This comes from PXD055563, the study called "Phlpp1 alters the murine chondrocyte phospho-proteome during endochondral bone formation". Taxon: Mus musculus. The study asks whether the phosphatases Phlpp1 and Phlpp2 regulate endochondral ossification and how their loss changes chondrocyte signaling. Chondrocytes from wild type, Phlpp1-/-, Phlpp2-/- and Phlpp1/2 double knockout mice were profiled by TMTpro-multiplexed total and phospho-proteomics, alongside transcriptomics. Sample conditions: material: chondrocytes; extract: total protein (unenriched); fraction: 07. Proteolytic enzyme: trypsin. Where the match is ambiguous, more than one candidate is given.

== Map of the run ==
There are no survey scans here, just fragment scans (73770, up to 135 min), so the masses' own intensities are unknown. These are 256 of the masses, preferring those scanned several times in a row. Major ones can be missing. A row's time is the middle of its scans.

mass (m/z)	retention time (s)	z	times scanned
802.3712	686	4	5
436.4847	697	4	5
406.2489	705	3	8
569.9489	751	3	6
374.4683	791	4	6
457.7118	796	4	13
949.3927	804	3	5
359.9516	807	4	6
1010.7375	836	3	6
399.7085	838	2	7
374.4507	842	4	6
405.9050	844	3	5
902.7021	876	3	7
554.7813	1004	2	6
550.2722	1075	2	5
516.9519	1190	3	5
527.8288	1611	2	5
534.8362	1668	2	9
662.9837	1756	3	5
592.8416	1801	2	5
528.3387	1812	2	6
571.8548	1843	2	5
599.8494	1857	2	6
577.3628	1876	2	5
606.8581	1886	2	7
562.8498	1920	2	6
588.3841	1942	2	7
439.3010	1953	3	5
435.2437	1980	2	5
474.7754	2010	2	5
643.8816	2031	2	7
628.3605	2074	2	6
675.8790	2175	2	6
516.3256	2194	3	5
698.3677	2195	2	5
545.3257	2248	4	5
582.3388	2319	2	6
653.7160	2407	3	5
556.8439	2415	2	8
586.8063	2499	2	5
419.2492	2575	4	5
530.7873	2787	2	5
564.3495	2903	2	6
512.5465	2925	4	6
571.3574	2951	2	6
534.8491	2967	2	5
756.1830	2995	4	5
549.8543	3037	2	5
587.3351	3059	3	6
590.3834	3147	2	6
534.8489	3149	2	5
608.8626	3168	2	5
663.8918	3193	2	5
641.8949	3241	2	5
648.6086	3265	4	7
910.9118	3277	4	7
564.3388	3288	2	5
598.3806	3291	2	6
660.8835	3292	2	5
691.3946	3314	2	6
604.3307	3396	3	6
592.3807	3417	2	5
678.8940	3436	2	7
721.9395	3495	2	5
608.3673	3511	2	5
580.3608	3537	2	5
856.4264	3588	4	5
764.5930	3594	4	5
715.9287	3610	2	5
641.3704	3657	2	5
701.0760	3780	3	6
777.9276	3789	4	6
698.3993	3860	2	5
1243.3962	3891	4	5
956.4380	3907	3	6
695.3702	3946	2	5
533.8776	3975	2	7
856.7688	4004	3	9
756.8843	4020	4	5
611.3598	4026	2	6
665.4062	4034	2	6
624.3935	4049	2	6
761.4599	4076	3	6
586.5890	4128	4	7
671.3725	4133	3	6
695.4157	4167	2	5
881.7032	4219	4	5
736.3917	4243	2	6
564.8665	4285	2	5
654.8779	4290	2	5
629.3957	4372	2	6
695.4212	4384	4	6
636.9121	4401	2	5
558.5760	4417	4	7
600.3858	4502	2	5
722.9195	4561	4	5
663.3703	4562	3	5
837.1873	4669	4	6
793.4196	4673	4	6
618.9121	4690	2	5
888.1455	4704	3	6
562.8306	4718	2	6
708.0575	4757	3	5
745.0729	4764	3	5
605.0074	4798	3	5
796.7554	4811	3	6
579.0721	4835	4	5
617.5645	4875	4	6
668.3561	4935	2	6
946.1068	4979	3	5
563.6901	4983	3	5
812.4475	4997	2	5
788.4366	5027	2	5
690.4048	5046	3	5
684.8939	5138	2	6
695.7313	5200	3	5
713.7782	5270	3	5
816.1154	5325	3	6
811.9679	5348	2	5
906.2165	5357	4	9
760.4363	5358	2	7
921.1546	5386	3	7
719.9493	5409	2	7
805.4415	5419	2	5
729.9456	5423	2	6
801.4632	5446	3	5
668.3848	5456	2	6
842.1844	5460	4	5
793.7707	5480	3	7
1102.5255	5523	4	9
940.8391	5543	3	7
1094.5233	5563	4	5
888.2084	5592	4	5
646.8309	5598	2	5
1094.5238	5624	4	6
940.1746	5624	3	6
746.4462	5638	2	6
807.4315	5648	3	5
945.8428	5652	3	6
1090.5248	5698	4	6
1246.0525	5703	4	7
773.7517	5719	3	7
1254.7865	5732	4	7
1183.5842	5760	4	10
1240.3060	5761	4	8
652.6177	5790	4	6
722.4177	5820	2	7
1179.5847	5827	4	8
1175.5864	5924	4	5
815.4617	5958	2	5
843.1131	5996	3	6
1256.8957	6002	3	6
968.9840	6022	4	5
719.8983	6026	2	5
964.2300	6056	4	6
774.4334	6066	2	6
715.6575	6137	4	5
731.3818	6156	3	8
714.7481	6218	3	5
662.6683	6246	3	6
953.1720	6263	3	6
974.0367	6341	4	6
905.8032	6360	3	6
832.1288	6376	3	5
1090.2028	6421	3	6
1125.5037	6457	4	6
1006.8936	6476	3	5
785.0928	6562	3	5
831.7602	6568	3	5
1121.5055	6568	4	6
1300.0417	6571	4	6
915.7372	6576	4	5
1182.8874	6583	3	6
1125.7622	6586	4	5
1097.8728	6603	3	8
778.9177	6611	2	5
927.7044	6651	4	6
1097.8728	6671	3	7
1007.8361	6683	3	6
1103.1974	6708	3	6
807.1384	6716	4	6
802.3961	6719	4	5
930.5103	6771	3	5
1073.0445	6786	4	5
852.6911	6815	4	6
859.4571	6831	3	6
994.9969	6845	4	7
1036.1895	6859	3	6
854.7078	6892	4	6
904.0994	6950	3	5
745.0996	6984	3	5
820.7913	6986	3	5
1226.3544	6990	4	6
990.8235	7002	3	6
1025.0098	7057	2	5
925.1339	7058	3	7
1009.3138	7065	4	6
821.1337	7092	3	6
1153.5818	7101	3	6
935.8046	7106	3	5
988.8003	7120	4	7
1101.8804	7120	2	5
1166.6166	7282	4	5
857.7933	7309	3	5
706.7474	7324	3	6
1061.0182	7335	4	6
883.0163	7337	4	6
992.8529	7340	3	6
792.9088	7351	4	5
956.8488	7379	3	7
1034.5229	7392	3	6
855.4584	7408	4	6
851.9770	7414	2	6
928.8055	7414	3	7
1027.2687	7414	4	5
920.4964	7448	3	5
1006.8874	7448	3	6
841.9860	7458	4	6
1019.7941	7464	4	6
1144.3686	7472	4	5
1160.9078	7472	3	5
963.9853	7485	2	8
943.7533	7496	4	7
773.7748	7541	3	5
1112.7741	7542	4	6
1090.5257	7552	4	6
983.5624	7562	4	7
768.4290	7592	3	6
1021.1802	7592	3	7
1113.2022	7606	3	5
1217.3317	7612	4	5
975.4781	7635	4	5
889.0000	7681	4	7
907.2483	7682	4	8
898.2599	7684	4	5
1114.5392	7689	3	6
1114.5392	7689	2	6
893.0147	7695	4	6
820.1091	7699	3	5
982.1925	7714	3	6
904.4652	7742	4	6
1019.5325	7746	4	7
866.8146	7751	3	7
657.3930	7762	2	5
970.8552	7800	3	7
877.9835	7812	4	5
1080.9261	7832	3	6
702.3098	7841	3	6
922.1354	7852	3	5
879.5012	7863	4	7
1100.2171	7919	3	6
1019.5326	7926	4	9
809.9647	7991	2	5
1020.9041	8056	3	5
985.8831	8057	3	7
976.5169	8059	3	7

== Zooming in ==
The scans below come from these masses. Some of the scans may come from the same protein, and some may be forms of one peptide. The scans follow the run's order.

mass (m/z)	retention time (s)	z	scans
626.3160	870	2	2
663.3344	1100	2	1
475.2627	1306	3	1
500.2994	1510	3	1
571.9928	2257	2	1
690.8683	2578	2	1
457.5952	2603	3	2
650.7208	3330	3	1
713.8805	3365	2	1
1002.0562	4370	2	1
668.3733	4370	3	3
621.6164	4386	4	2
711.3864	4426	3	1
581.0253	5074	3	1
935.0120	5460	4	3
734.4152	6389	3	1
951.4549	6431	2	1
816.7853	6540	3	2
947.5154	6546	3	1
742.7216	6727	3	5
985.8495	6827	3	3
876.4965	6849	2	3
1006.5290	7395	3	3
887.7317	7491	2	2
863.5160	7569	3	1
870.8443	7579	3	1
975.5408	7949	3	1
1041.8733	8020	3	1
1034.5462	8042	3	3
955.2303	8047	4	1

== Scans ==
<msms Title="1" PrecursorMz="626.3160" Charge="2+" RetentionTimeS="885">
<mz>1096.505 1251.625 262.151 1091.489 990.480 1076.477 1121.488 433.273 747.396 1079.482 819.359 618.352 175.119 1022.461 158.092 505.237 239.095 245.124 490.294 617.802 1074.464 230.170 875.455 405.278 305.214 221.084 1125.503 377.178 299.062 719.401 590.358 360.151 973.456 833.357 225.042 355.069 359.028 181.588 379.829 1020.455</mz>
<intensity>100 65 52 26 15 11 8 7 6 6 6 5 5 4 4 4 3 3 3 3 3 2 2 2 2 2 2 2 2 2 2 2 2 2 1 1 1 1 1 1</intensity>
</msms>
Likeliest peptide: [TMTpro]-QGQEQDSR
Match confidence: very strong, 99%
Not ruled out: none found
From: Fin bud initiation factor homolog (Fibin, Q9CQS3)
Peak labels: 158.092 [y1-NH3], 175.119 [y1], 245.124 [y2-NH3], 262.151 [y2], 305.214 [whole tag], 360.151 [y3-NH3], 377.178 [y3], 405.278 [a1], 433.273 [b1], 490.294 [b2], 505.237 [y4], 590.358 [a3], 617.802 [p-NH3²⁺], 618.352 [b3], 719.401 [a4], 747.396 [b4], 819.359 [y7], 875.455 [b5], 973.456 [b6-NH3], 990.480 [b6], 1251.625 [p]

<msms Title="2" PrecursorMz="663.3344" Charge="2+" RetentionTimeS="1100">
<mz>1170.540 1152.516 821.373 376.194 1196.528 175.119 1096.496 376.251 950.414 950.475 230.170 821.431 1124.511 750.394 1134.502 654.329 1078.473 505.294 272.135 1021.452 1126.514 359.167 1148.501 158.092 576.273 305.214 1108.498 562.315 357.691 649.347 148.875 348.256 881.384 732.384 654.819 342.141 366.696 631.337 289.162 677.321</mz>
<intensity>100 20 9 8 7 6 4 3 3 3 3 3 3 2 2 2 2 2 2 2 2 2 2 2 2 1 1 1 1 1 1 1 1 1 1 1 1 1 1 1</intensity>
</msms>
Likeliest peptide: [TMTpro]-AEGSTAESNR
Match confidence: very strong, 99%
Not ruled out: none found
From: Angiotensin-converting enzyme (Ace, P09470)
Peak labels: 158.092 [y1-NH3], 175.119 [y1], 272.135 [y2-NH3], 289.162 [y2], 305.214 [whole tag], 348.256 [a1], 359.167 [y3-NH3], 376.194 [y3], 376.251 [b1], 505.294 [b2], 562.315 [b3], 576.273 [y5], 631.337 [b4-H2O], 649.347 [b4], 654.329 [p-H2O²⁺], 654.819 [p-NH3²⁺], 677.321 [y6], 732.384 [b5-H2O], 750.394 [b5], 821.373 [y8], 821.431 [b6], 950.414 [y9], 950.475 [b7]

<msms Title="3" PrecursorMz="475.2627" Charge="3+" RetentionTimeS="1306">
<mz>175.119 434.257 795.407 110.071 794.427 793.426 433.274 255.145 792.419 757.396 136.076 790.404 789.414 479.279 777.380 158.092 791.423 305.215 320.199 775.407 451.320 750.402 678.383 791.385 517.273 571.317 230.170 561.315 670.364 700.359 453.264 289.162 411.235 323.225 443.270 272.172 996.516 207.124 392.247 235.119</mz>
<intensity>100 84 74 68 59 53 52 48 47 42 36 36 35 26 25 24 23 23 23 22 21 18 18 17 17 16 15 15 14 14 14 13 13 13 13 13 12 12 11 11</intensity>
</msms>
Likeliest peptide: [TMTpro]-QPHSAGNPGVR
Match confidence: very strong, 99%
Not ruled out: none found
From: Low-density lipoprotein receptor-related protein 12 (Lrp12, Q8BUJ9)
Peak labels: 110.071 [Imm-H], 158.092 [y1-NH3], 175.119 [y1], 305.215 [whole tag], 411.235 [y4-NH3], 433.274 [b1], 670.364 [y7], 757.396 [y8], 996.516 [b7]

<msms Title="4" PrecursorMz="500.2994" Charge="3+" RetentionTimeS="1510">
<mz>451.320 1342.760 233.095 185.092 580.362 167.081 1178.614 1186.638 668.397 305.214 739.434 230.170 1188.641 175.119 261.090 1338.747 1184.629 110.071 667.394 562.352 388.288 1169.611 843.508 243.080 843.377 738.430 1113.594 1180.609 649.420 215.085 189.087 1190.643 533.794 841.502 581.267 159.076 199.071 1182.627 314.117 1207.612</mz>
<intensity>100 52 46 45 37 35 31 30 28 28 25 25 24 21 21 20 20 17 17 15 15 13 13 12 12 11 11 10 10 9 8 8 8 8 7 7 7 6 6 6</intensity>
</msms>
Likeliest peptide: [TMTpro]-SQSSRPTK[TMTpro]
Match confidence: very weak, 35%
Not ruled out: none found
From: Semaphorin-4B (Sema4b, Q62179), if the peptide is right
Peak labels: 305.214 [whole tag], 451.320 [y1], 649.420 [y3]

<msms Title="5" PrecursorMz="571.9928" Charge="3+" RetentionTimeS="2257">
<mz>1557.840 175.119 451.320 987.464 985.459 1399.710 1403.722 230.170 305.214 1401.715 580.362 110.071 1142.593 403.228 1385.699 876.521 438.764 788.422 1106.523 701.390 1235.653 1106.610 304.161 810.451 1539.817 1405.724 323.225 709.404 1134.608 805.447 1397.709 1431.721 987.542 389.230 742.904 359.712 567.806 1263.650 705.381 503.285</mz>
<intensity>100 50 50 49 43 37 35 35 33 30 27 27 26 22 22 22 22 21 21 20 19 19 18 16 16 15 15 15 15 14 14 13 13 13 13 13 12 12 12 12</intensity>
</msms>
Likeliest peptide: [TMTpro]-RGAESVTEEK[TMTpro]
Match confidence: very strong, 99%
Not ruled out: none found
From: Signal transducer and activator of transcription 5A (Stat5a, P42230) (or a close relative)
Peak labels: 305.214 [whole tag], 359.712 [b4²⁺], 403.228 [b5²⁺], 451.320 [y1], 503.285 [b7²⁺], 567.806 [b8²⁺], 580.362 [y2], 701.390 [b4-NH3], 709.404 [y3], 788.422 [b5-NH3], 805.447 [b5], 810.451 [y4], 1106.610 [a8], 1134.608 [b8], 1235.653 [y9-H2O], 1263.650 [b9]

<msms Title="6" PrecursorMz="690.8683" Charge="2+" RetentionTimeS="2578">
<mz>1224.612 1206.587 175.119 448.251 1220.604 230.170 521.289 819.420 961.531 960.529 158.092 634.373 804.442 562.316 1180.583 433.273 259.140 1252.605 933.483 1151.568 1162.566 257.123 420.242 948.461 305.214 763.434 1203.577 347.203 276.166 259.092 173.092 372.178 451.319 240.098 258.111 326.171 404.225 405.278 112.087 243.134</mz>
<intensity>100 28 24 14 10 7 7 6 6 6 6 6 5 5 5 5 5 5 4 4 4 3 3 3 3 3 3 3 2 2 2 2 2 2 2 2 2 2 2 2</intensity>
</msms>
Likeliest peptide: [TMTpro]-QEELETATR
Match confidence: very strong, 99%
Not ruled out: none found
From: Glycerol-3-phosphate dehydrogenase, mitochondrial (Gpd2, Q64521)
Peak labels: 112.087 [Imm-R-NH3], 158.092 [y1-NH3], 175.119 [y1], 259.140 [y2-NH3], 276.166 [y2], 305.214 [whole tag], 347.203 [y3], 372.178 [int(EEL)], 405.278 [a1], 433.273 [b1], 448.251 [y4], 562.316 [b2], 804.442 [b4], 819.420 [y7], 933.483 [b5], 948.461 [y8]

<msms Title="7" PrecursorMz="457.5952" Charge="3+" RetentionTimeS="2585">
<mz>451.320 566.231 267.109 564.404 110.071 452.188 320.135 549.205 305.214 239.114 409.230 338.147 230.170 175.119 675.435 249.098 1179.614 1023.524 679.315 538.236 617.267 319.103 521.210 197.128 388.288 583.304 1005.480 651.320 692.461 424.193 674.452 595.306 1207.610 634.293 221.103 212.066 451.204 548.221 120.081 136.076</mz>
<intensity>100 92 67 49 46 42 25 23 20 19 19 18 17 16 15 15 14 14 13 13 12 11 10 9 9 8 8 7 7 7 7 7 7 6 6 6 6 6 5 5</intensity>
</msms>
Likeliest peptide: HEANNLQLK[TMTpro]
Match confidence: very strong, 99%
Not ruled out: none found
From: Stress-induced-phosphoprotein 1 (Stip1, Q60864)
Peak labels: 110.071 [Imm-H], 239.114 [a2], 249.098 [b2-H2O], 267.109 [b2], 305.214 [whole tag], 320.135 [b3-H2O], 338.147 [b3], 424.193 [a4], 451.320 [y1], 452.188 [b4], 538.236 [a5], 548.221 [b5-H2O], 549.205 [b5-NH3], 564.404 [y2], 566.231 [b5], 651.320 [a6], 674.452 [y3-H2O], 675.435 [y3-NH3], 679.315 [b6], 692.461 [y3]

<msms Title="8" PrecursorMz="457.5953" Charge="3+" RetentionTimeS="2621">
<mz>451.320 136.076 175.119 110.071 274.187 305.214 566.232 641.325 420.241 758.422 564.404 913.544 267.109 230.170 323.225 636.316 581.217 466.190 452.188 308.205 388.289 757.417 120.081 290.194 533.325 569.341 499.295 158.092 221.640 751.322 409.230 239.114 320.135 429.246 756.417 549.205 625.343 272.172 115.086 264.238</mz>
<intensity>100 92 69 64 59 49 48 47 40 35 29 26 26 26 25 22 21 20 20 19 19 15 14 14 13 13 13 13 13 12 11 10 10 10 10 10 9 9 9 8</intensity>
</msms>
The same precursor as scan 7. Shared peaks include that scan's b2, b4, b5, y1 and y2.
Likeliest peptide: HEANNLQLK[TMTpro]
Match confidence: very strong, 99%
Not ruled out: none found
From: Stress-induced-phosphoprotein 1 (Stip1, Q60864)
Peak labels: 110.071 [Imm-H], 239.114 [a2], 267.109 [b2], 305.214 [whole tag], 320.135 [b3-H2O], 451.320 [y1], 452.188 [b4], 549.205 [b5-NH3], 564.404 [y2], 566.232 [b5]

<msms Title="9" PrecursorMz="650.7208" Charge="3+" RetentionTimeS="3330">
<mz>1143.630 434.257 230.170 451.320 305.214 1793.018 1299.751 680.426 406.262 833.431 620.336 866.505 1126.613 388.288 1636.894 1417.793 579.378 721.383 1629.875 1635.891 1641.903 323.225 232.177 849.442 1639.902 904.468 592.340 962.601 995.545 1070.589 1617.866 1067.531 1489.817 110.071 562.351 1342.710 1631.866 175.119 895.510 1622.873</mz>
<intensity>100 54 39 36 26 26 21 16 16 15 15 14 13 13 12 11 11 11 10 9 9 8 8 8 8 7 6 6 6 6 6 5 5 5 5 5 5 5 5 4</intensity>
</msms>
Likeliest peptide: [TMTpro]-ELGNDAYK[TMTpro]K[TMTpro]
Match confidence: very strong, 99%
Not ruled out: none found
From: Stress-induced-phosphoprotein 1 (Stip1, Q60864)
Peak labels: 305.214 [whole tag], 406.262 [a1], 434.257 [b1], 451.320 [y1], 833.431 [b5], 904.468 [b6], 1067.531 [b7]

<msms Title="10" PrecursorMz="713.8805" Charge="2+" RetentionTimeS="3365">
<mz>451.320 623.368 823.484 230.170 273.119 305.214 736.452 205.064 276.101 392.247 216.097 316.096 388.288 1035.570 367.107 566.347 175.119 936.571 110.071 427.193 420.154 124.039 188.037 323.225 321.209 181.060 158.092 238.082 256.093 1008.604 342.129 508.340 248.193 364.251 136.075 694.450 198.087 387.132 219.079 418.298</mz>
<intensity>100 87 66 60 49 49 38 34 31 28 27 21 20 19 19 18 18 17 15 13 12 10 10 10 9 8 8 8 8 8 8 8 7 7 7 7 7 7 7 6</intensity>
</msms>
Likeliest peptide: SQGM[Oxidation]ALSLGDK[TMTpro]
Match confidence: very strong, 99%
Not ruled out: none found
From: Coatomer subunit beta (Copb1, Q9JIF7)
Peak labels: 198.087 [b2-H2O], 205.064 [int(GM[Oxidation])], 216.097 [b2], 219.079 [int(M[Oxidation]A)], 256.093 [b3-NH3], 273.119 [b3], 276.101 [int(GM[Oxidation]A)], 305.214 [whole tag], 420.154 [b4], 427.193 [b5-CH4SO], 451.320 [y1], 566.347 [y2], 623.368 [y3], 736.452 [y4], 823.484 [y5], 936.571 [y6]

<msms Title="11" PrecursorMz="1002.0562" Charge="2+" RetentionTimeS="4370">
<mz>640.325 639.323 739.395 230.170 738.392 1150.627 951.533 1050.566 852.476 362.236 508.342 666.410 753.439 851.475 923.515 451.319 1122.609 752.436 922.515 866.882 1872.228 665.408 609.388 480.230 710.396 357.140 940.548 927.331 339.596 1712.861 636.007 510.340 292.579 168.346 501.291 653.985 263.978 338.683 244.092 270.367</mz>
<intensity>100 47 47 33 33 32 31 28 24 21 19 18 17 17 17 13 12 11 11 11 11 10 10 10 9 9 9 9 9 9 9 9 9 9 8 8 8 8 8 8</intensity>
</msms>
Likeliest peptide: [TMTpro]-GYDVIAQAQSGTGK[TMTpro]
Match confidence: very strong, 99%
Not ruled out: none found
From: Eukaryotic initiation factor 4A-I (Eif4a1, P60843) (or a close relative)
Peak labels: 362.236 [b1], 451.319 [y1], 508.342 [y2], 609.388 [y3], 640.325 [b3], 666.410 [y4], 739.395 [b4], 753.439 [y5], 852.476 [b5], 923.515 [b6], 1122.609 [b8]

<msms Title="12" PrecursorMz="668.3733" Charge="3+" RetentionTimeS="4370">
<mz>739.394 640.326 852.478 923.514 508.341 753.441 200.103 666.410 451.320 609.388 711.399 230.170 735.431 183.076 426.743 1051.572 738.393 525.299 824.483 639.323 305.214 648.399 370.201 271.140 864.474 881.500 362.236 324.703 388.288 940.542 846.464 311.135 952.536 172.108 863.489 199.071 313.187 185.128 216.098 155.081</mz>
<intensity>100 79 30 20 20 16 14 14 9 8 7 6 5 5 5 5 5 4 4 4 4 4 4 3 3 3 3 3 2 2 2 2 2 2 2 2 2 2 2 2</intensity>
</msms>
Same neutral mass as scan 11, in a different charge state and at about the same time. Shared peaks include scan 11's b4, b5, b6, y1, y2, y3, y4 and y5.
Likeliest peptide: [TMTpro]-GYDVIAQAQSGTGK[TMTpro]
Match confidence: very strong, 99%
Not ruled out: none found
From: Eukaryotic initiation factor 4A-I (Eif4a1, P60843) (or a close relative)
Peak labels: 172.108 [int(AQ-CO)], 185.128 [int(IA)], 200.103 [int(AQ)], 216.098 [int(QS)], 271.140 [int(AQA)], 305.214 [whole tag], 313.187 [int(IAQ)], 324.703 [y4-H2O²⁺], 362.236 [b1], 451.320 [y1], 508.341 [y2], 525.299 [b2], 609.388 [y3], 640.326 [b3], 648.399 [y4-H2O], 666.410 [y4], 711.399 [a4], 735.431 [y5-H2O], 739.394 [b4], 753.441 [y5], 824.483 [a5], 852.478 [b5], 863.489 [y6-H2O], 864.474 [y6-NH3], 881.500 [y6], 923.514 [b6], 952.536 [y7], 1051.572 [b7]

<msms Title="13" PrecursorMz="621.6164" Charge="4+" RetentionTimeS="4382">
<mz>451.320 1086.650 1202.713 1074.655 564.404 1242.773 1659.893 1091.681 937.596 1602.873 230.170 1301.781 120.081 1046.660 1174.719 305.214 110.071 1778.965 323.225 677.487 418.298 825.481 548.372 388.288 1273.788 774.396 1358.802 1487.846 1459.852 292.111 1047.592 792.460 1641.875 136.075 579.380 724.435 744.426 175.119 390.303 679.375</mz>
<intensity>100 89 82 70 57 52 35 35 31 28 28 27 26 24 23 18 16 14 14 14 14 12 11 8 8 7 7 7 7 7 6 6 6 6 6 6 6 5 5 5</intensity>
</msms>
Likeliest peptide: [TMTpro]-K[TMTpro]AEHQVGEDGFLLK[TMTpro]
Match confidence: very strong, 99%
Not ruled out: none found
From: Signal transducer and activator of transcription 5A (Stat5a, P42230) (or a close relative)
Peak labels: 110.071 [Imm-H], 120.081 [Imm-F], 305.214 [whole tag], 451.320 [y1], 564.404 [y2], 677.487 [y3], 744.426 [b8²⁺], 937.596 [b3], 1046.660 [a4], 1074.655 [b4], 1174.719 [a5], 1202.713 [b5], 1273.788 [a6], 1301.781 [b6], 1358.802 [b7], 1459.852 [a8], 1487.846 [b8], 1602.873 [b9], 1641.875 [b10-H2O], 1659.893 [b10]

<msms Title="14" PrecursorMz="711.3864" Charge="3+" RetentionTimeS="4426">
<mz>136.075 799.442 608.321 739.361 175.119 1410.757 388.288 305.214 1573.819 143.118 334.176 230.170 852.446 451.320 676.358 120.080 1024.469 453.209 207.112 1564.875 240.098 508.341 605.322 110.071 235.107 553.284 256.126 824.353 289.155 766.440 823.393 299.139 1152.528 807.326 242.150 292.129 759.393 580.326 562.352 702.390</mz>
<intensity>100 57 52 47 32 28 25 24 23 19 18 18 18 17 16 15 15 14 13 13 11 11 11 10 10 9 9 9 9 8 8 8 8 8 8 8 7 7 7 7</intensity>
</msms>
Likeliest peptide: GIYAYGFEK[TMTpro]PSAIQQR
Match confidence: strong, 85%
Not ruled out: none found
From: Eukaryotic initiation factor 4A-I (Eif4a1, P60843) (or a close relative)
Peak labels: 120.080 [Imm-F], 136.075 [Imm-Y], 143.118 [a2], 175.119 [y1], 256.126 [int(PSA)], 292.129 [int(AYG)], 305.214 [whole tag], 334.176 [b3], 702.390 [y6], 766.440 [int(GFEK[TMTpro])], 799.442 [y7], 1564.875 [y11]

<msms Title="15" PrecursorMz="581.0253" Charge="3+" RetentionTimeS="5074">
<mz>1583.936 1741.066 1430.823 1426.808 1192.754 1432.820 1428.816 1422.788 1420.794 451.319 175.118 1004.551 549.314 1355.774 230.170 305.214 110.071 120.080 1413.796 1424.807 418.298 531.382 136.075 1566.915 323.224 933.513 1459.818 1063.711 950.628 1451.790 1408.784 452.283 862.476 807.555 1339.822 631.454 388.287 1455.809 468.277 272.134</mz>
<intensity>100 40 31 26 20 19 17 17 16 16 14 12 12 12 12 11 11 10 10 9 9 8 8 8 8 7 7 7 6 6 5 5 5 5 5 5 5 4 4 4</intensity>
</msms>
Likeliest peptide: [TMTpro]-K[TMTpro]AAALEFLNR
Match confidence: very strong, 99%
Not ruled out: none found
From: Stress-induced-phosphoprotein 1 (Stip1, Q60864)
Peak labels: 120.080 [Imm-F], 175.118 [y1], 272.134 [y2-NH3], 305.214 [whole tag], 549.314 [y4], 862.476 [y7], 933.513 [y8], 950.628 [b4], 1004.551 [y9], 1063.711 [b5], 1192.754 [b6], 1339.822 [b7], 1741.066 [p]

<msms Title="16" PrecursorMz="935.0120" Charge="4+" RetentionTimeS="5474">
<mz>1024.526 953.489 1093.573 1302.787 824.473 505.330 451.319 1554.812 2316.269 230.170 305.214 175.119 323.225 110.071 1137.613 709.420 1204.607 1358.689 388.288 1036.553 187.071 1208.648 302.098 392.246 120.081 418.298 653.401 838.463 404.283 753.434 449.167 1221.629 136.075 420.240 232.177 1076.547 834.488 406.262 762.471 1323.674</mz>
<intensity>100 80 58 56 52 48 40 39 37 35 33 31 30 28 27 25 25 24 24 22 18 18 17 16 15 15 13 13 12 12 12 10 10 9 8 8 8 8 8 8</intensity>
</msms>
Likeliest peptide: [TMTpro]-SIFGEDALANVSIEK[TMTpro]PVHQGPDAAVTGHIR
Match confidence: very strong, 99%
Not ruled out: none found
From: Coatomer subunit beta (Copb1, Q9JIF7)
Peak labels: 110.071 [Imm-H], 120.081 [Imm-F], 175.119 [y1], 187.071 [int(GE)], 302.098 [int(GED)], 305.214 [whole tag], 392.246 [b1], 449.167 [int(FGED)], 505.330 [b2], 709.420 [b4], 753.434 [y7], 762.471 [int(SIEK[TMTpro])], 824.473 [y8], 838.463 [b5], 953.489 [b6], 1024.526 [b7], 1036.553 [y10], 1076.547 [y11-NH3], 1093.573 [y11], 1137.613 [b8], 1204.607 [y12-NH3], 1208.648 [b9], 1221.629 [y12], 1358.689 [y13], 1554.812 [y15], 2316.269 [y19]

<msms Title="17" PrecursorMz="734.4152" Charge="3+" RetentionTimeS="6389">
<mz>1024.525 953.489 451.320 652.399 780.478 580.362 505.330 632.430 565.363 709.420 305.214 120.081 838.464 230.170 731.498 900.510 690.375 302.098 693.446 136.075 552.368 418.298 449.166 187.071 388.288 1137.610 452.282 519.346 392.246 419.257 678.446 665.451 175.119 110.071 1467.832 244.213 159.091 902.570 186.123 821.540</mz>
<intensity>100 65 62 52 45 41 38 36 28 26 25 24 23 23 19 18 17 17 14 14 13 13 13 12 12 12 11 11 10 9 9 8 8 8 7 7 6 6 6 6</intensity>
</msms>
Compared with scan 16, the neutral mass is about 1535.80 Da lighter. The peaks in common include scan 16's b1, b2, b4, b5, b6, b7 and b8. Shifted by that mass: that scan's y19 to 780.478 (y4 here).
Likeliest peptide: [TMTpro]-SIFGEDALANVSIEK[TMTpro]
Match confidence: very strong, 99%
Not ruled out: none found
From: Coatomer subunit beta (Copb1, Q9JIF7)
Peak labels: 120.081 [Imm-F], 187.071 [int(GE)], 302.098 [int(GED)], 305.214 [whole tag], 392.246 [b1], 449.166 [int(FGED)], 451.320 [y1], 505.330 [b2], 580.362 [y2], 652.399 [b3], 693.446 [y3], 709.420 [b4], 780.478 [y4], 838.464 [b5], 953.489 [b6], 1024.525 [b7], 1137.610 [b8]

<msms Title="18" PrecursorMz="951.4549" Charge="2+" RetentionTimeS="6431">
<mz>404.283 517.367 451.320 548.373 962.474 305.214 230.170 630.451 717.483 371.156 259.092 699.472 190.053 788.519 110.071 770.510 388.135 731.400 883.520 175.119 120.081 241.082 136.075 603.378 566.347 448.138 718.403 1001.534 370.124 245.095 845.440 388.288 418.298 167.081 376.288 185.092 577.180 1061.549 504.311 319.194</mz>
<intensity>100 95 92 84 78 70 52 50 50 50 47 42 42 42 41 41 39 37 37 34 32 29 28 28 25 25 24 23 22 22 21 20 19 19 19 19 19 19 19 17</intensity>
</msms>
Likeliest peptide: [Acetyl]-M[Oxidation]EEEEEAIGFLDK[TMTpro]
Match confidence: very strong, 99%
Not ruled out: none found
From: Isoform 4 of Active breakpoint cluster region-related protein (Abr, Q5SSL4-4)
Peak labels: 120.081 [Imm-F], 190.053 [b1], 305.214 [whole tag], 448.138 [b3], 451.320 [y1], 566.347 [y2], 577.180 [b4], 883.520 [y5]

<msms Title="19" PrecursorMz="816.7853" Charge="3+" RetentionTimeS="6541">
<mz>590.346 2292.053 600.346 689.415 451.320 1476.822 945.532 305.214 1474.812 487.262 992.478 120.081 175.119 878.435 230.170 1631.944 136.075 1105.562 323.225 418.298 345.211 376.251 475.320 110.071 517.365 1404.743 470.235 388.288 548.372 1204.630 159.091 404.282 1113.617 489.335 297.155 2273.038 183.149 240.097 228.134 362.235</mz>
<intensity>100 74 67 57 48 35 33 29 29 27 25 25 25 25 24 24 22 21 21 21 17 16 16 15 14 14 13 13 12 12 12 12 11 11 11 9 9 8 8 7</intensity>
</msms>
Likeliest peptide: [TMTpro]-GIDVQQVSLVINYDLPTNR
Match confidence: very strong, 99%
Not ruled out: none found
From: Eukaryotic initiation factor 4A-I (Eif4a1, P60843) (or a close relative)
Peak labels: 136.075 [Imm-Y], 175.119 [y1], 228.134 [int(VQ)], 305.214 [whole tag], 362.235 [b1], 470.235 [y4-NH3], 475.320 [b2], 487.262 [y4], 590.346 [b3], 600.346 [y5], 689.415 [b4], 878.435 [y7], 945.532 [b6], 992.478 [y8], 1105.562 [y9], 1113.617 [b8-H2O], 1204.630 [y10], 1404.743 [y12]

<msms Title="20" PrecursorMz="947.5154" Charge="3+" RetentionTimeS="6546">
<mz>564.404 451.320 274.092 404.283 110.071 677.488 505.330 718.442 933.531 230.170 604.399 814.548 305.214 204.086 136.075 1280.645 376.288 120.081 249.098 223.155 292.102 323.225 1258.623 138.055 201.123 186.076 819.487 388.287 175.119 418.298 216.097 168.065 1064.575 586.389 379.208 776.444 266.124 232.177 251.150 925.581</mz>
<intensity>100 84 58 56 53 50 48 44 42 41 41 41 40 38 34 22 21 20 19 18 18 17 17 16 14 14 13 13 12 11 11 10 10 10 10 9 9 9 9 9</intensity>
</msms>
Likeliest peptide: [TMTpro]-VTVNTNMTDLNDYLQHILK[TMTpro]
Match confidence: strong, 90%
Not ruled out: none found
From: Coatomer subunit beta (Copb1, Q9JIF7)
Peak labels: 110.071 [Imm-H], 136.075 [Imm-Y], 201.123 [int(TV)], 216.097 [int(NT)], 223.155 [int(HI-CO)], 251.150 [int(HI)], 266.124 [int(QH)], 305.214 [whole tag], 376.288 [a1], 379.208 [int(LQH)], 404.283 [b1], 451.320 [y1], 505.330 [b2], 564.404 [y2], 586.389 [b3-H2O], 604.399 [b3], 677.488 [y3], 718.442 [b4], 814.548 [y4], 819.487 [b5], 925.581 [y5-NH3], 933.531 [b6], 1064.575 [b7], 1280.645 [b9]

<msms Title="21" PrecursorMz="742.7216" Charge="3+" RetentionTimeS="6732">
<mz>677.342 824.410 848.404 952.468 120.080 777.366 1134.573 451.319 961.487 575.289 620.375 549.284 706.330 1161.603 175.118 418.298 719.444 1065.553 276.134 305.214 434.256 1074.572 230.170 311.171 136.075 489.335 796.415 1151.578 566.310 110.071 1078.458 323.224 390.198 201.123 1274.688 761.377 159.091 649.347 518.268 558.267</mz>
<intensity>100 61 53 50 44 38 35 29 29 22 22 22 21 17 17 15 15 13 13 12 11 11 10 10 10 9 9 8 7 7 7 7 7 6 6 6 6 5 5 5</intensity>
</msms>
Likeliest peptide: [TMTpro]-EDQFQLSLLAAMGNTQR
Match confidence: very strong, 99%
Not ruled out: none found
From: Coatomer subunit beta (Copb1, Q9JIF7)
Peak labels: 120.080 [Imm-F], 175.118 [y1], 201.123 [int(LS)], 276.134 [int(QF)], 305.214 [whole tag], 434.256 [b1], 518.268 [y4], 549.284 [b2], 558.267 [y5-NH3], 575.289 [y5], 649.347 [a3], 677.342 [b3], 706.330 [y6], 777.366 [y7], 796.415 [a4], 824.410 [b4], 848.404 [y8], 952.468 [b5], 961.487 [y9], 1065.553 [b6], 1074.572 [y10], 1134.573 [b7-H2O], 1161.603 [y11], 1274.688 [y12]

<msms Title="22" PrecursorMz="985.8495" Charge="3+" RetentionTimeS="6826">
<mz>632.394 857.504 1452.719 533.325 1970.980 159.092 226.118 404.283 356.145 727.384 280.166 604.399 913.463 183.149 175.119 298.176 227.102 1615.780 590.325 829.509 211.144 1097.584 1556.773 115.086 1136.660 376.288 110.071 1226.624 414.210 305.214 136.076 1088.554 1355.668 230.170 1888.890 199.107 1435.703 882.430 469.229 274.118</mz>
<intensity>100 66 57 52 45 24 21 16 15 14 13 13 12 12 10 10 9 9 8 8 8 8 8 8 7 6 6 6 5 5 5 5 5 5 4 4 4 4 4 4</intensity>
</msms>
Likeliest peptide: [TMTpro]-VEVPQPLSWYPEELAWHTNLSR
Match confidence: very strong, 99%
Not ruled out: none found
From: RNA cytosine C(5)-methyltransferase NSUN2 (Nsun2, Q1HFZ0)
Peak labels: 110.071 [Imm-H], 136.076 [Imm-Y], 159.092 [Imm-W], 175.119 [y1], 183.149 [int(PL-CO)], 199.107 [int(PE-CO)], 211.144 [int(PL)], 226.118 [int(PQ)], 227.102 [int(PE)], 274.118 [int(SW)], 280.166 [int(PLS-H2O)], 298.176 [int(PLS)], 305.214 [whole tag], 356.145 [int(PEE)], 376.288 [a1], 404.283 [b1], 469.229 [int(PEEL)], 533.325 [b2], 590.325 [y5], 604.399 [a3], 632.394 [b3], 727.384 [y6], 829.509 [a5], 857.504 [b5], 913.463 [y7], 1097.584 [y9], 1136.660 [b8-H2O], 1226.624 [y10], 1355.668 [y11], 1435.703 [y12-NH3], 1452.719 [y12], 1615.780 [y13], 1888.890 [y15]

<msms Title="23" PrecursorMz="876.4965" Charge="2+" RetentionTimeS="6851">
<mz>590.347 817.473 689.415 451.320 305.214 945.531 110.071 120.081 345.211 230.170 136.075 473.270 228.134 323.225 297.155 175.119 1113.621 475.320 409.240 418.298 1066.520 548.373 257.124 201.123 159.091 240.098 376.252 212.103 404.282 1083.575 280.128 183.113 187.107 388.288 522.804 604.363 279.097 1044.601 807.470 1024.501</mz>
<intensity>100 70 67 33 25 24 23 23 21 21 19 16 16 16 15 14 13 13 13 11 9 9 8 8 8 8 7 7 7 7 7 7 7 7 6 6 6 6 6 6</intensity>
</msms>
Relative to scan 19, the neutral mass is about 696.36 Da lighter. Recurring here: that scan's b2, b3, b4 and b6.
Likeliest peptide: [TMTpro]-GIDVQQVSLVINY
Match confidence: very strong, 98%
Not ruled out: none found
From: Eukaryotic initiation factor 4A-I (Eif4a1, P60843) (or a close relative)
Peak labels: 136.075 [Imm-Y], 183.113 [int(SL-H2O)], 187.107 [int(VS)], 201.123 [int(SL)], 228.134 [int(VQ)], 257.124 [int(QQ)], 279.097 [y2-NH3], 305.214 [whole tag], 475.320 [b2], 590.347 [b3], 689.415 [b4], 817.473 [b5], 945.531 [b6], 1044.601 [b7], 1113.621 [b8-H2O]

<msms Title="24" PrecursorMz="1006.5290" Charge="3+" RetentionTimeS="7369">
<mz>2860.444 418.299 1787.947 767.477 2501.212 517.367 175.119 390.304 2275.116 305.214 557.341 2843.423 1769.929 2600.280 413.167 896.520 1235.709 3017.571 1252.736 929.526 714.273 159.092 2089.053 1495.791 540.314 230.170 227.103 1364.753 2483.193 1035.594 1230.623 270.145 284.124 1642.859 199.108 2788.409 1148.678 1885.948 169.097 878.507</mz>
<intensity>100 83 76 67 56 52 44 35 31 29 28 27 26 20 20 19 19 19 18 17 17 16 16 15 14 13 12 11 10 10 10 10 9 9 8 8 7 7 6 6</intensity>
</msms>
Likeliest peptide: [TMTpro]-IVPEGEWDQFMESLREPLPATLR
Match confidence: strong, 90%
Not ruled out: none found
From: RNA cytosine C(5)-methyltransferase NSUN2 (Nsun2, Q1HFZ0)
Peak labels: 159.092 [Imm-W], 169.097 [int(PA)], 175.119 [y1], 199.108 [int(PE-CO)], 227.103 [int(PE)], 270.145 [int(PAT)], 284.124 [int(PEG)], 305.214 [whole tag], 390.304 [a1], 413.167 [int(PEGE)], 418.299 [b1], 517.367 [b2], 540.314 [y5-NH3], 557.341 [y5], 714.273 [int(PEGEWD)], 767.477 [y7], 878.507 [y8-H2O], 896.520 [y8], 929.526 [b6], 1035.594 [y9-NH3], 1148.678 [y10-NH3], 1230.623 [b8], 1235.709 [y11-NH3], 1252.736 [y11], 1364.753 [y12-NH3], 1495.791 [y13-NH3], 1642.859 [y14-NH3], 1769.929 [y15-H2O], 1787.947 [y15], 1885.948 [y16-NH3], 2089.053 [y17], 2275.116 [y19], 2483.193 [y21-H2O], 2501.212 [y21], 2600.280 [y22], 3017.571 [p]

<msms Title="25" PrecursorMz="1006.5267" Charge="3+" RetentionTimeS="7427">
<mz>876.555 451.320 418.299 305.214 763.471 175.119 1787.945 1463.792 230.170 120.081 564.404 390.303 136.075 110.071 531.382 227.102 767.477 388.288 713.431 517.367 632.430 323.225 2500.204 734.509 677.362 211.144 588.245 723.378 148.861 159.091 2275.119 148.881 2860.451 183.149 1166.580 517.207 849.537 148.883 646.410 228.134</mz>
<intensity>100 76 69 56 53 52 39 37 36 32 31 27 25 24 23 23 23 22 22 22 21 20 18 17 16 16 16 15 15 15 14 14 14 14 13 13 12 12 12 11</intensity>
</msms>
Same precursor as scan 24. Recurring here: that scan's b1, b2, y1, y7, y15 and y19.
Likeliest peptide: [TMTpro]-IVPEGEWDQFMESLREPLPATLR
Match confidence: strong, 90%
Not ruled out: none found
From: RNA cytosine C(5)-methyltransferase NSUN2 (Nsun2, Q1HFZ0)
Peak labels: 120.081 [Imm-F], 159.091 [Imm-W], 175.119 [y1], 305.214 [whole tag], 390.303 [a1], 418.299 [b1], 517.367 [b2], 767.477 [y7], 1787.945 [y15], 2275.119 [y19]

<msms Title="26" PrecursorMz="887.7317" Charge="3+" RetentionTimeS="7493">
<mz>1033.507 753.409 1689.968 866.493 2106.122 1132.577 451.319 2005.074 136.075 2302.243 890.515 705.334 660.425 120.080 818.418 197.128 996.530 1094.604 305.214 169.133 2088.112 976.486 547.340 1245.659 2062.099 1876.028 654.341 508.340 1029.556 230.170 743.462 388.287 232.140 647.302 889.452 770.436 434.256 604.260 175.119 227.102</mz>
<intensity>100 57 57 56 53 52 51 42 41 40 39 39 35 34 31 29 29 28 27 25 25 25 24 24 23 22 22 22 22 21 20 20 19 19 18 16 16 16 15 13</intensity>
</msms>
Likeliest peptide: unknown

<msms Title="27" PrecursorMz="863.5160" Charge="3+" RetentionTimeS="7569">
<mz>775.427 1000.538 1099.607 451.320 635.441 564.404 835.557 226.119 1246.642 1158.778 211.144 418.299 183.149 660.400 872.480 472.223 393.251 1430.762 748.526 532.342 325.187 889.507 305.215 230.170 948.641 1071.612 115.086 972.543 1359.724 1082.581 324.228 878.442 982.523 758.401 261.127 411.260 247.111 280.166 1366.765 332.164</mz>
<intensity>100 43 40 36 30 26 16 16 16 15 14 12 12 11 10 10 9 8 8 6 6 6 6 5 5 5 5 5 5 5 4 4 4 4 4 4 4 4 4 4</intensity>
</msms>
Likeliest peptide: [TMTpro]-INQDPQVM[Oxidation]LAPLISIALK[TMTpro]
Match confidence: very strong, 99%
Not ruled out: none found
From: Phosphoglucomutase-1 (Pgm1, Q9D0F9)
Peak labels: 183.149 [int(PL-CO)], 211.144 [int(PL)], 226.119 [int(PQ)], 247.111 [int(VM[Oxidation])], 261.127 [int(M[Oxidation]L)], 305.215 [whole tag], 324.228 [int(PLI)], 325.187 [int(PQV)], 332.164 [int(M[Oxidation]LA)], 411.260 [int(PLIS)], 418.299 [b1], 451.320 [y1], 472.223 [int(PQVM[Oxidation])], 532.342 [b2], 564.404 [y2], 635.441 [y3], 660.400 [b3], 748.526 [y4], 758.401 [b4-NH3], 775.427 [b4], 835.557 [y5], 872.480 [b5], 948.641 [y6], 972.543 [a6], 982.523 [b6-H2O], 1000.538 [b6], 1071.612 [a7], 1082.581 [b7-NH3], 1099.607 [b7], 1158.778 [y8], 1246.642 [b8], 1359.724 [b9], 1366.765 [b10-CH4SO], 1430.762 [b10]

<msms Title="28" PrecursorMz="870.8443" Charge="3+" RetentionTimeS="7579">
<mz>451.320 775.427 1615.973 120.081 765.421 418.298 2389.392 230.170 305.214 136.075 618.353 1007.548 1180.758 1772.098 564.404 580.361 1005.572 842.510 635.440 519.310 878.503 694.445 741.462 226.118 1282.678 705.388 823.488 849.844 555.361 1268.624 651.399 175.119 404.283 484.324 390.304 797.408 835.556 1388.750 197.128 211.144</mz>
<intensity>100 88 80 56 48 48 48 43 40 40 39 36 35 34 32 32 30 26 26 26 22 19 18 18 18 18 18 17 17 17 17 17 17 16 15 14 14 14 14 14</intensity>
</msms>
Likeliest peptide: [TMTpro]-INQDPQVM[Oxidation]LAPLISIALK[TMTpro] with a sodium ion in place of a proton (+21.982 Da) (unlocalised)
Match confidence: very weak, 35%
Not ruled out: [TMTpro]-INQDP[Oxidation]QVMLAPLISIALK[TMTpro] + a sodium ion in place of a proton (+21.982 Da) (site open) (very weak, 5%)
From: Phosphoglucomutase-1 (Pgm1, Q9D0F9), if the peptide is right
Peak labels for the first candidate: 305.214 [whole tag], 390.304 [a1], 418.298 [b1], 451.320 [y1], 564.404 [y2], 635.440 [y3], 797.408 [b4], 835.556 [y5], 1268.624 [b8], 1388.750 [b10-CH4SO]

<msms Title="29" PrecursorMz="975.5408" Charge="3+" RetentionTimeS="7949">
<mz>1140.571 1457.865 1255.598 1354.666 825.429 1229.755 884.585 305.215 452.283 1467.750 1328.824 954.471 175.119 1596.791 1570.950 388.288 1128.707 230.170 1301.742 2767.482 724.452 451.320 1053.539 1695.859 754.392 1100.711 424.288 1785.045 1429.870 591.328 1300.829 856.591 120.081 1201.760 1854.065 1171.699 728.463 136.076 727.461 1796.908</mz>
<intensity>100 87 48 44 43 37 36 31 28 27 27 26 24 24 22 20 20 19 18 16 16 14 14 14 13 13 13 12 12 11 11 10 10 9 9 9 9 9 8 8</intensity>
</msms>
Likeliest peptide: [TMTpro]-FK[TMTpro]PFTVEIVDSVEAYATMLR
Match confidence: very strong, 99%
Not ruled out: none found
From: Phosphoglucomutase-1 (Pgm1, Q9D0F9)
Peak labels: 120.081 [Imm-F], 136.076 [Imm-Y], 175.119 [y1], 305.215 [whole tag], 424.288 [a1], 452.283 [b1], 591.328 [y5], 754.392 [y6], 825.429 [y7], 856.591 [a2], 884.585 [b2], 954.471 [y8], 1053.539 [y9], 1100.711 [a4], 1128.707 [b4], 1140.571 [y10], 1201.760 [a5], 1229.755 [b5], 1255.598 [y11], 1300.829 [a6], 1328.824 [b6], 1354.666 [y12], 1429.870 [a7], 1457.865 [b7], 1467.750 [y13], 1570.950 [b8], 1596.791 [y14], 1695.859 [y15], 1785.045 [b10], 1796.908 [y16], 1854.065 [b11-H2O]

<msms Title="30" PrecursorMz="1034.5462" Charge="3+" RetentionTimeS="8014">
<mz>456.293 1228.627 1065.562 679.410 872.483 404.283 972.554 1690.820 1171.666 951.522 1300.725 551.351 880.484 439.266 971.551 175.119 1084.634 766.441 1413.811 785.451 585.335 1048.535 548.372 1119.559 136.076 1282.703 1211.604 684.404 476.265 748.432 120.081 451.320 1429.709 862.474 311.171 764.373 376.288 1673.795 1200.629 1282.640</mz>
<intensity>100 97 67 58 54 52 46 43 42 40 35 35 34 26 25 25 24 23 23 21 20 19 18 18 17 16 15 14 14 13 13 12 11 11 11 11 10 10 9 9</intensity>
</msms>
Likeliest peptide: [TMTpro]-VFQSNANYAENFIQSIVSTVEPALR
Match confidence: very strong, 99%
Not ruled out: none found
From: Phosphoglucomutase-1 (Pgm1, Q9D0F9)
Peak labels: 120.081 [Imm-F], 136.076 [Imm-Y], 175.119 [y1], 376.288 [a1], 404.283 [b1], 439.266 [y4-NH3], 456.293 [y4], 551.351 [b2], 585.335 [y5], 679.410 [b3], 684.404 [y6], 748.432 [b4-H2O], 766.441 [b4], 785.451 [y7], 862.474 [b5-H2O], 872.483 [y8], 880.484 [b5], 951.522 [b6], 971.551 [y9], 1048.535 [b7-NH3], 1065.562 [b7], 1084.634 [y10], 1171.666 [y11], 1200.629 [a8], 1211.604 [b8-NH3], 1228.627 [b8], 1282.640 [b9-NH3], 1282.703 [y12-NH3]

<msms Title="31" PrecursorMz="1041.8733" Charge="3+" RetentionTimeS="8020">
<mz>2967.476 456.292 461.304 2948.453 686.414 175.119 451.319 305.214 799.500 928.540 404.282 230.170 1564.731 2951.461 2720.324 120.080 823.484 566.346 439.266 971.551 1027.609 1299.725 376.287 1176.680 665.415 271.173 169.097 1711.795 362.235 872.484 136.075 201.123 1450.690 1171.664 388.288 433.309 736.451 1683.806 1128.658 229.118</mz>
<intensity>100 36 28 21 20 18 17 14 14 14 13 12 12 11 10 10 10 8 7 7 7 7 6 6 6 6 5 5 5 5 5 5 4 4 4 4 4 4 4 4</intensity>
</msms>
Likeliest peptide: [TMTpro]-VFQSNANYAENFIQSIVSTVEPALR with a sodium ion in place of a proton (+21.982 Da); the site is not settled
Match confidence: weak, 40%
Not ruled out: none found
From: Phosphoglucomutase-1 (Pgm1, Q9D0F9), if the peptide is right
Peak labels: 120.080 [Imm-F], 136.075 [Imm-Y], 175.119 [y1], 271.173 [y2-NH3], 305.214 [whole tag], 376.287 [a1], 404.282 [b1], 439.266 [y4-NH3], 456.292 [y4], 872.484 [y8], 971.551 [y9], 1171.664 [y11], 1299.725 [y12], 1450.690 [b10], 1564.731 [b11], 1683.806 [a12], 1711.795 [b12], 2720.324 [y24]

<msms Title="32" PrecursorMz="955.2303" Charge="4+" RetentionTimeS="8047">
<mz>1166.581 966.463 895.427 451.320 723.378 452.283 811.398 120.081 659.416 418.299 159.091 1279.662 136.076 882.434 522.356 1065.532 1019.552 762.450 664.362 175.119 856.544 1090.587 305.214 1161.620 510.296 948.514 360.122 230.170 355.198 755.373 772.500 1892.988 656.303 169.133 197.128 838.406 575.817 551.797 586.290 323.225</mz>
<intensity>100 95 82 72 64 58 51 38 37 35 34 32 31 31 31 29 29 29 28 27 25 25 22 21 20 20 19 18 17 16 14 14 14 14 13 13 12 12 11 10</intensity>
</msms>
Likeliest peptide: [TMTpro]-FPDM[Oxidation]AANVIPVLM[Oxidation]EFLSDSNEAAAADVLEFVR
Match confidence: strong, 90%
Not ruled out: none found
From: Coatomer subunit beta (Copb1, Q9JIF7)
Peak labels: 120.081 [Imm-F], 169.133 [int(PV-CO)], 175.119 [y1], 197.128 [int(PV)], 305.214 [whole tag], 360.122 [int(PDM[Oxidation])], 452.283 [b1], 586.290 [int(PVLM[Oxidation]E)], 664.362 [b3], 762.450 [y6], 811.398 [b4], 838.406 [y16-H2O²⁺], 882.434 [b5], 895.427 [y17-NH3²⁺], 948.514 [y8], 1019.552 [y9], 1090.587 [y10], 1161.620 [y11], 1166.581 [b8], 1279.662 [b9]

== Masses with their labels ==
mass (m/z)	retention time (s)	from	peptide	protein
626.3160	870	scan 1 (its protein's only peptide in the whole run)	[TMTpro]-QGQEQDSR	Fibin (rests on one peptide)
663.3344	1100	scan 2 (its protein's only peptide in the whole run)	[TMTpro]-AEGSTAESNR	Ace (rests on one peptide)
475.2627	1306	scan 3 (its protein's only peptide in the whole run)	[TMTpro]-QPHSAGNPGVR	Lrp12 (rests on one peptide)
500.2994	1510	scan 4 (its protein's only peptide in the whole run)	[TMTpro]-SQSSRPTK[TMTpro] (only a guess)	Sema4b, if the peptide is right (rests on one peptide)
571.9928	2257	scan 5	[TMTpro]-RGAESVTEEK[TMTpro]	Stat5a (or a close relative)
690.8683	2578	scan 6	[TMTpro]-QEELETATR	Gpd2
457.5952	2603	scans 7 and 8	HEANNLQLK[TMTpro]	Stip1
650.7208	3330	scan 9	[TMTpro]-ELGNDAYK[TMTpro]K[TMTpro]	Stip1
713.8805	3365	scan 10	SQGM[Oxidation]ALSLGDK[TMTpro]	Copb1
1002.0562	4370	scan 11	[TMTpro]-GYDVIAQAQSGTGK[TMTpro]	Eif4a1 (or a close relative)
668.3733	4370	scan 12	[TMTpro]-GYDVIAQAQSGTGK[TMTpro]	Eif4a1 (or a close relative)
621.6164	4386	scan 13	[TMTpro]-K[TMTpro]AEHQVGEDGFLLK[TMTpro]	Stat5a (or a close relative)
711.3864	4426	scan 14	GIYAYGFEK[TMTpro]PSAIQQR	Eif4a1 (or a close relative)
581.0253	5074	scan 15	[TMTpro]-K[TMTpro]AAALEFLNR	Stip1
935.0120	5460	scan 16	[TMTpro]-SIFGEDALANVSIEK[TMTpro]PVHQGPDAAVTGHIR	Copb1
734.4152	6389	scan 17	[TMTpro]-SIFGEDALANVSIEK[TMTpro]	Copb1
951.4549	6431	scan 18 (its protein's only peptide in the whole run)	[Acetyl]-M[Oxidation]EEEEEAIGFLDK[TMTpro]	Abr (rests on one peptide)
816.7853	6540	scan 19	[TMTpro]-GIDVQQVSLVINYDLPTNR	Eif4a1 (or a close relative)
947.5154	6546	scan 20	[TMTpro]-VTVNTNMTDLNDYLQHILK[TMTpro]	Copb1
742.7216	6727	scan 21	[TMTpro]-EDQFQLSLLAAMGNTQR	Copb1
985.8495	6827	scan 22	[TMTpro]-VEVPQPLSWYPEELAWHTNLSR	Nsun2
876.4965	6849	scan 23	[TMTpro]-GIDVQQVSLVINY	Eif4a1 (or a close relative)
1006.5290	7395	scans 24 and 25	[TMTpro]-IVPEGEWDQFMESLREPLPATLR	Nsun2
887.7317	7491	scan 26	no label	-
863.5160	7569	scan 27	[TMTpro]-INQDPQVM[Oxidation]LAPLISIALK[TMTpro]	Pgm1
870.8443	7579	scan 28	[TMTpro]-INQDPQVM[Oxidation]LAPLISIALK[TMTpro], carrying a sodium ion in place of a proton (+21.982 Da) at an undetermined site (only a guess)	Pgm1, if the peptide is right
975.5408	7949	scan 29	[TMTpro]-FK[TMTpro]PFTVEIVDSVEAYATMLR	Pgm1
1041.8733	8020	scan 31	[TMTpro]-VFQSNANYAENFIQSIVSTVEPALR, carrying a sodium ion in place of a proton (+21.982 Da) at an undetermined site (only a guess)	Pgm1, if the peptide is right
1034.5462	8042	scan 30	[TMTpro]-VFQSNANYAENFIQSIVSTVEPALR	Pgm1
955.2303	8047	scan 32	[TMTpro]-FPDM[Oxidation]AANVIPVLM[Oxidation]EFLSDSNEAAAADVLEFVR	Copb1

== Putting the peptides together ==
- Scans 5 and 13: 2 peptides of Signal transducer and activator of transcription 5A (Stat5a, P42230). These scans cover residues 71-84 and 430-439 of its 793 residues. Each could also come from a close relative.
- Scans 7, 8, 9 and 15: 3 peptides of Stress-induced-phosphoprotein 1 (Stip1, Q60864). These scans cover residues 78-87, 101-109 and 230-238 of its 543 residues.
- Scans 10, 16, 17, 20, 21 and 32: 6 peptides of Coatomer subunit beta (Copb1, Q9JIF7). These scans cover residues 394-425, 686-702, 853-871, 899-928 and 933-943 of its 953 residues.
- Scans 11, 12, 14, 19 and 23: 4 peptides of Eukaryotic initiation factor 4A-I (Eif4a1, P60843). These scans cover residues 46-61, 69-82 and 335-353 of its 406 residues. Each could also come from a close relative.
- Scans 22, 24 and 25: 2 peptides of RNA cytosine C(5)-methyltransferase NSUN2 (Nsun2, Q1HFZ0). These scans cover residues 57-79 and 112-133 of its 757 residues.
- Scans 27, 29 and 30: 3 peptides of Phosphoglucomutase-1 (Pgm1, Q9D0F9). These scans cover residues 28-52, 181-200 and 528-545 of its 562 residues. Scans 28 and 31 may belong here too.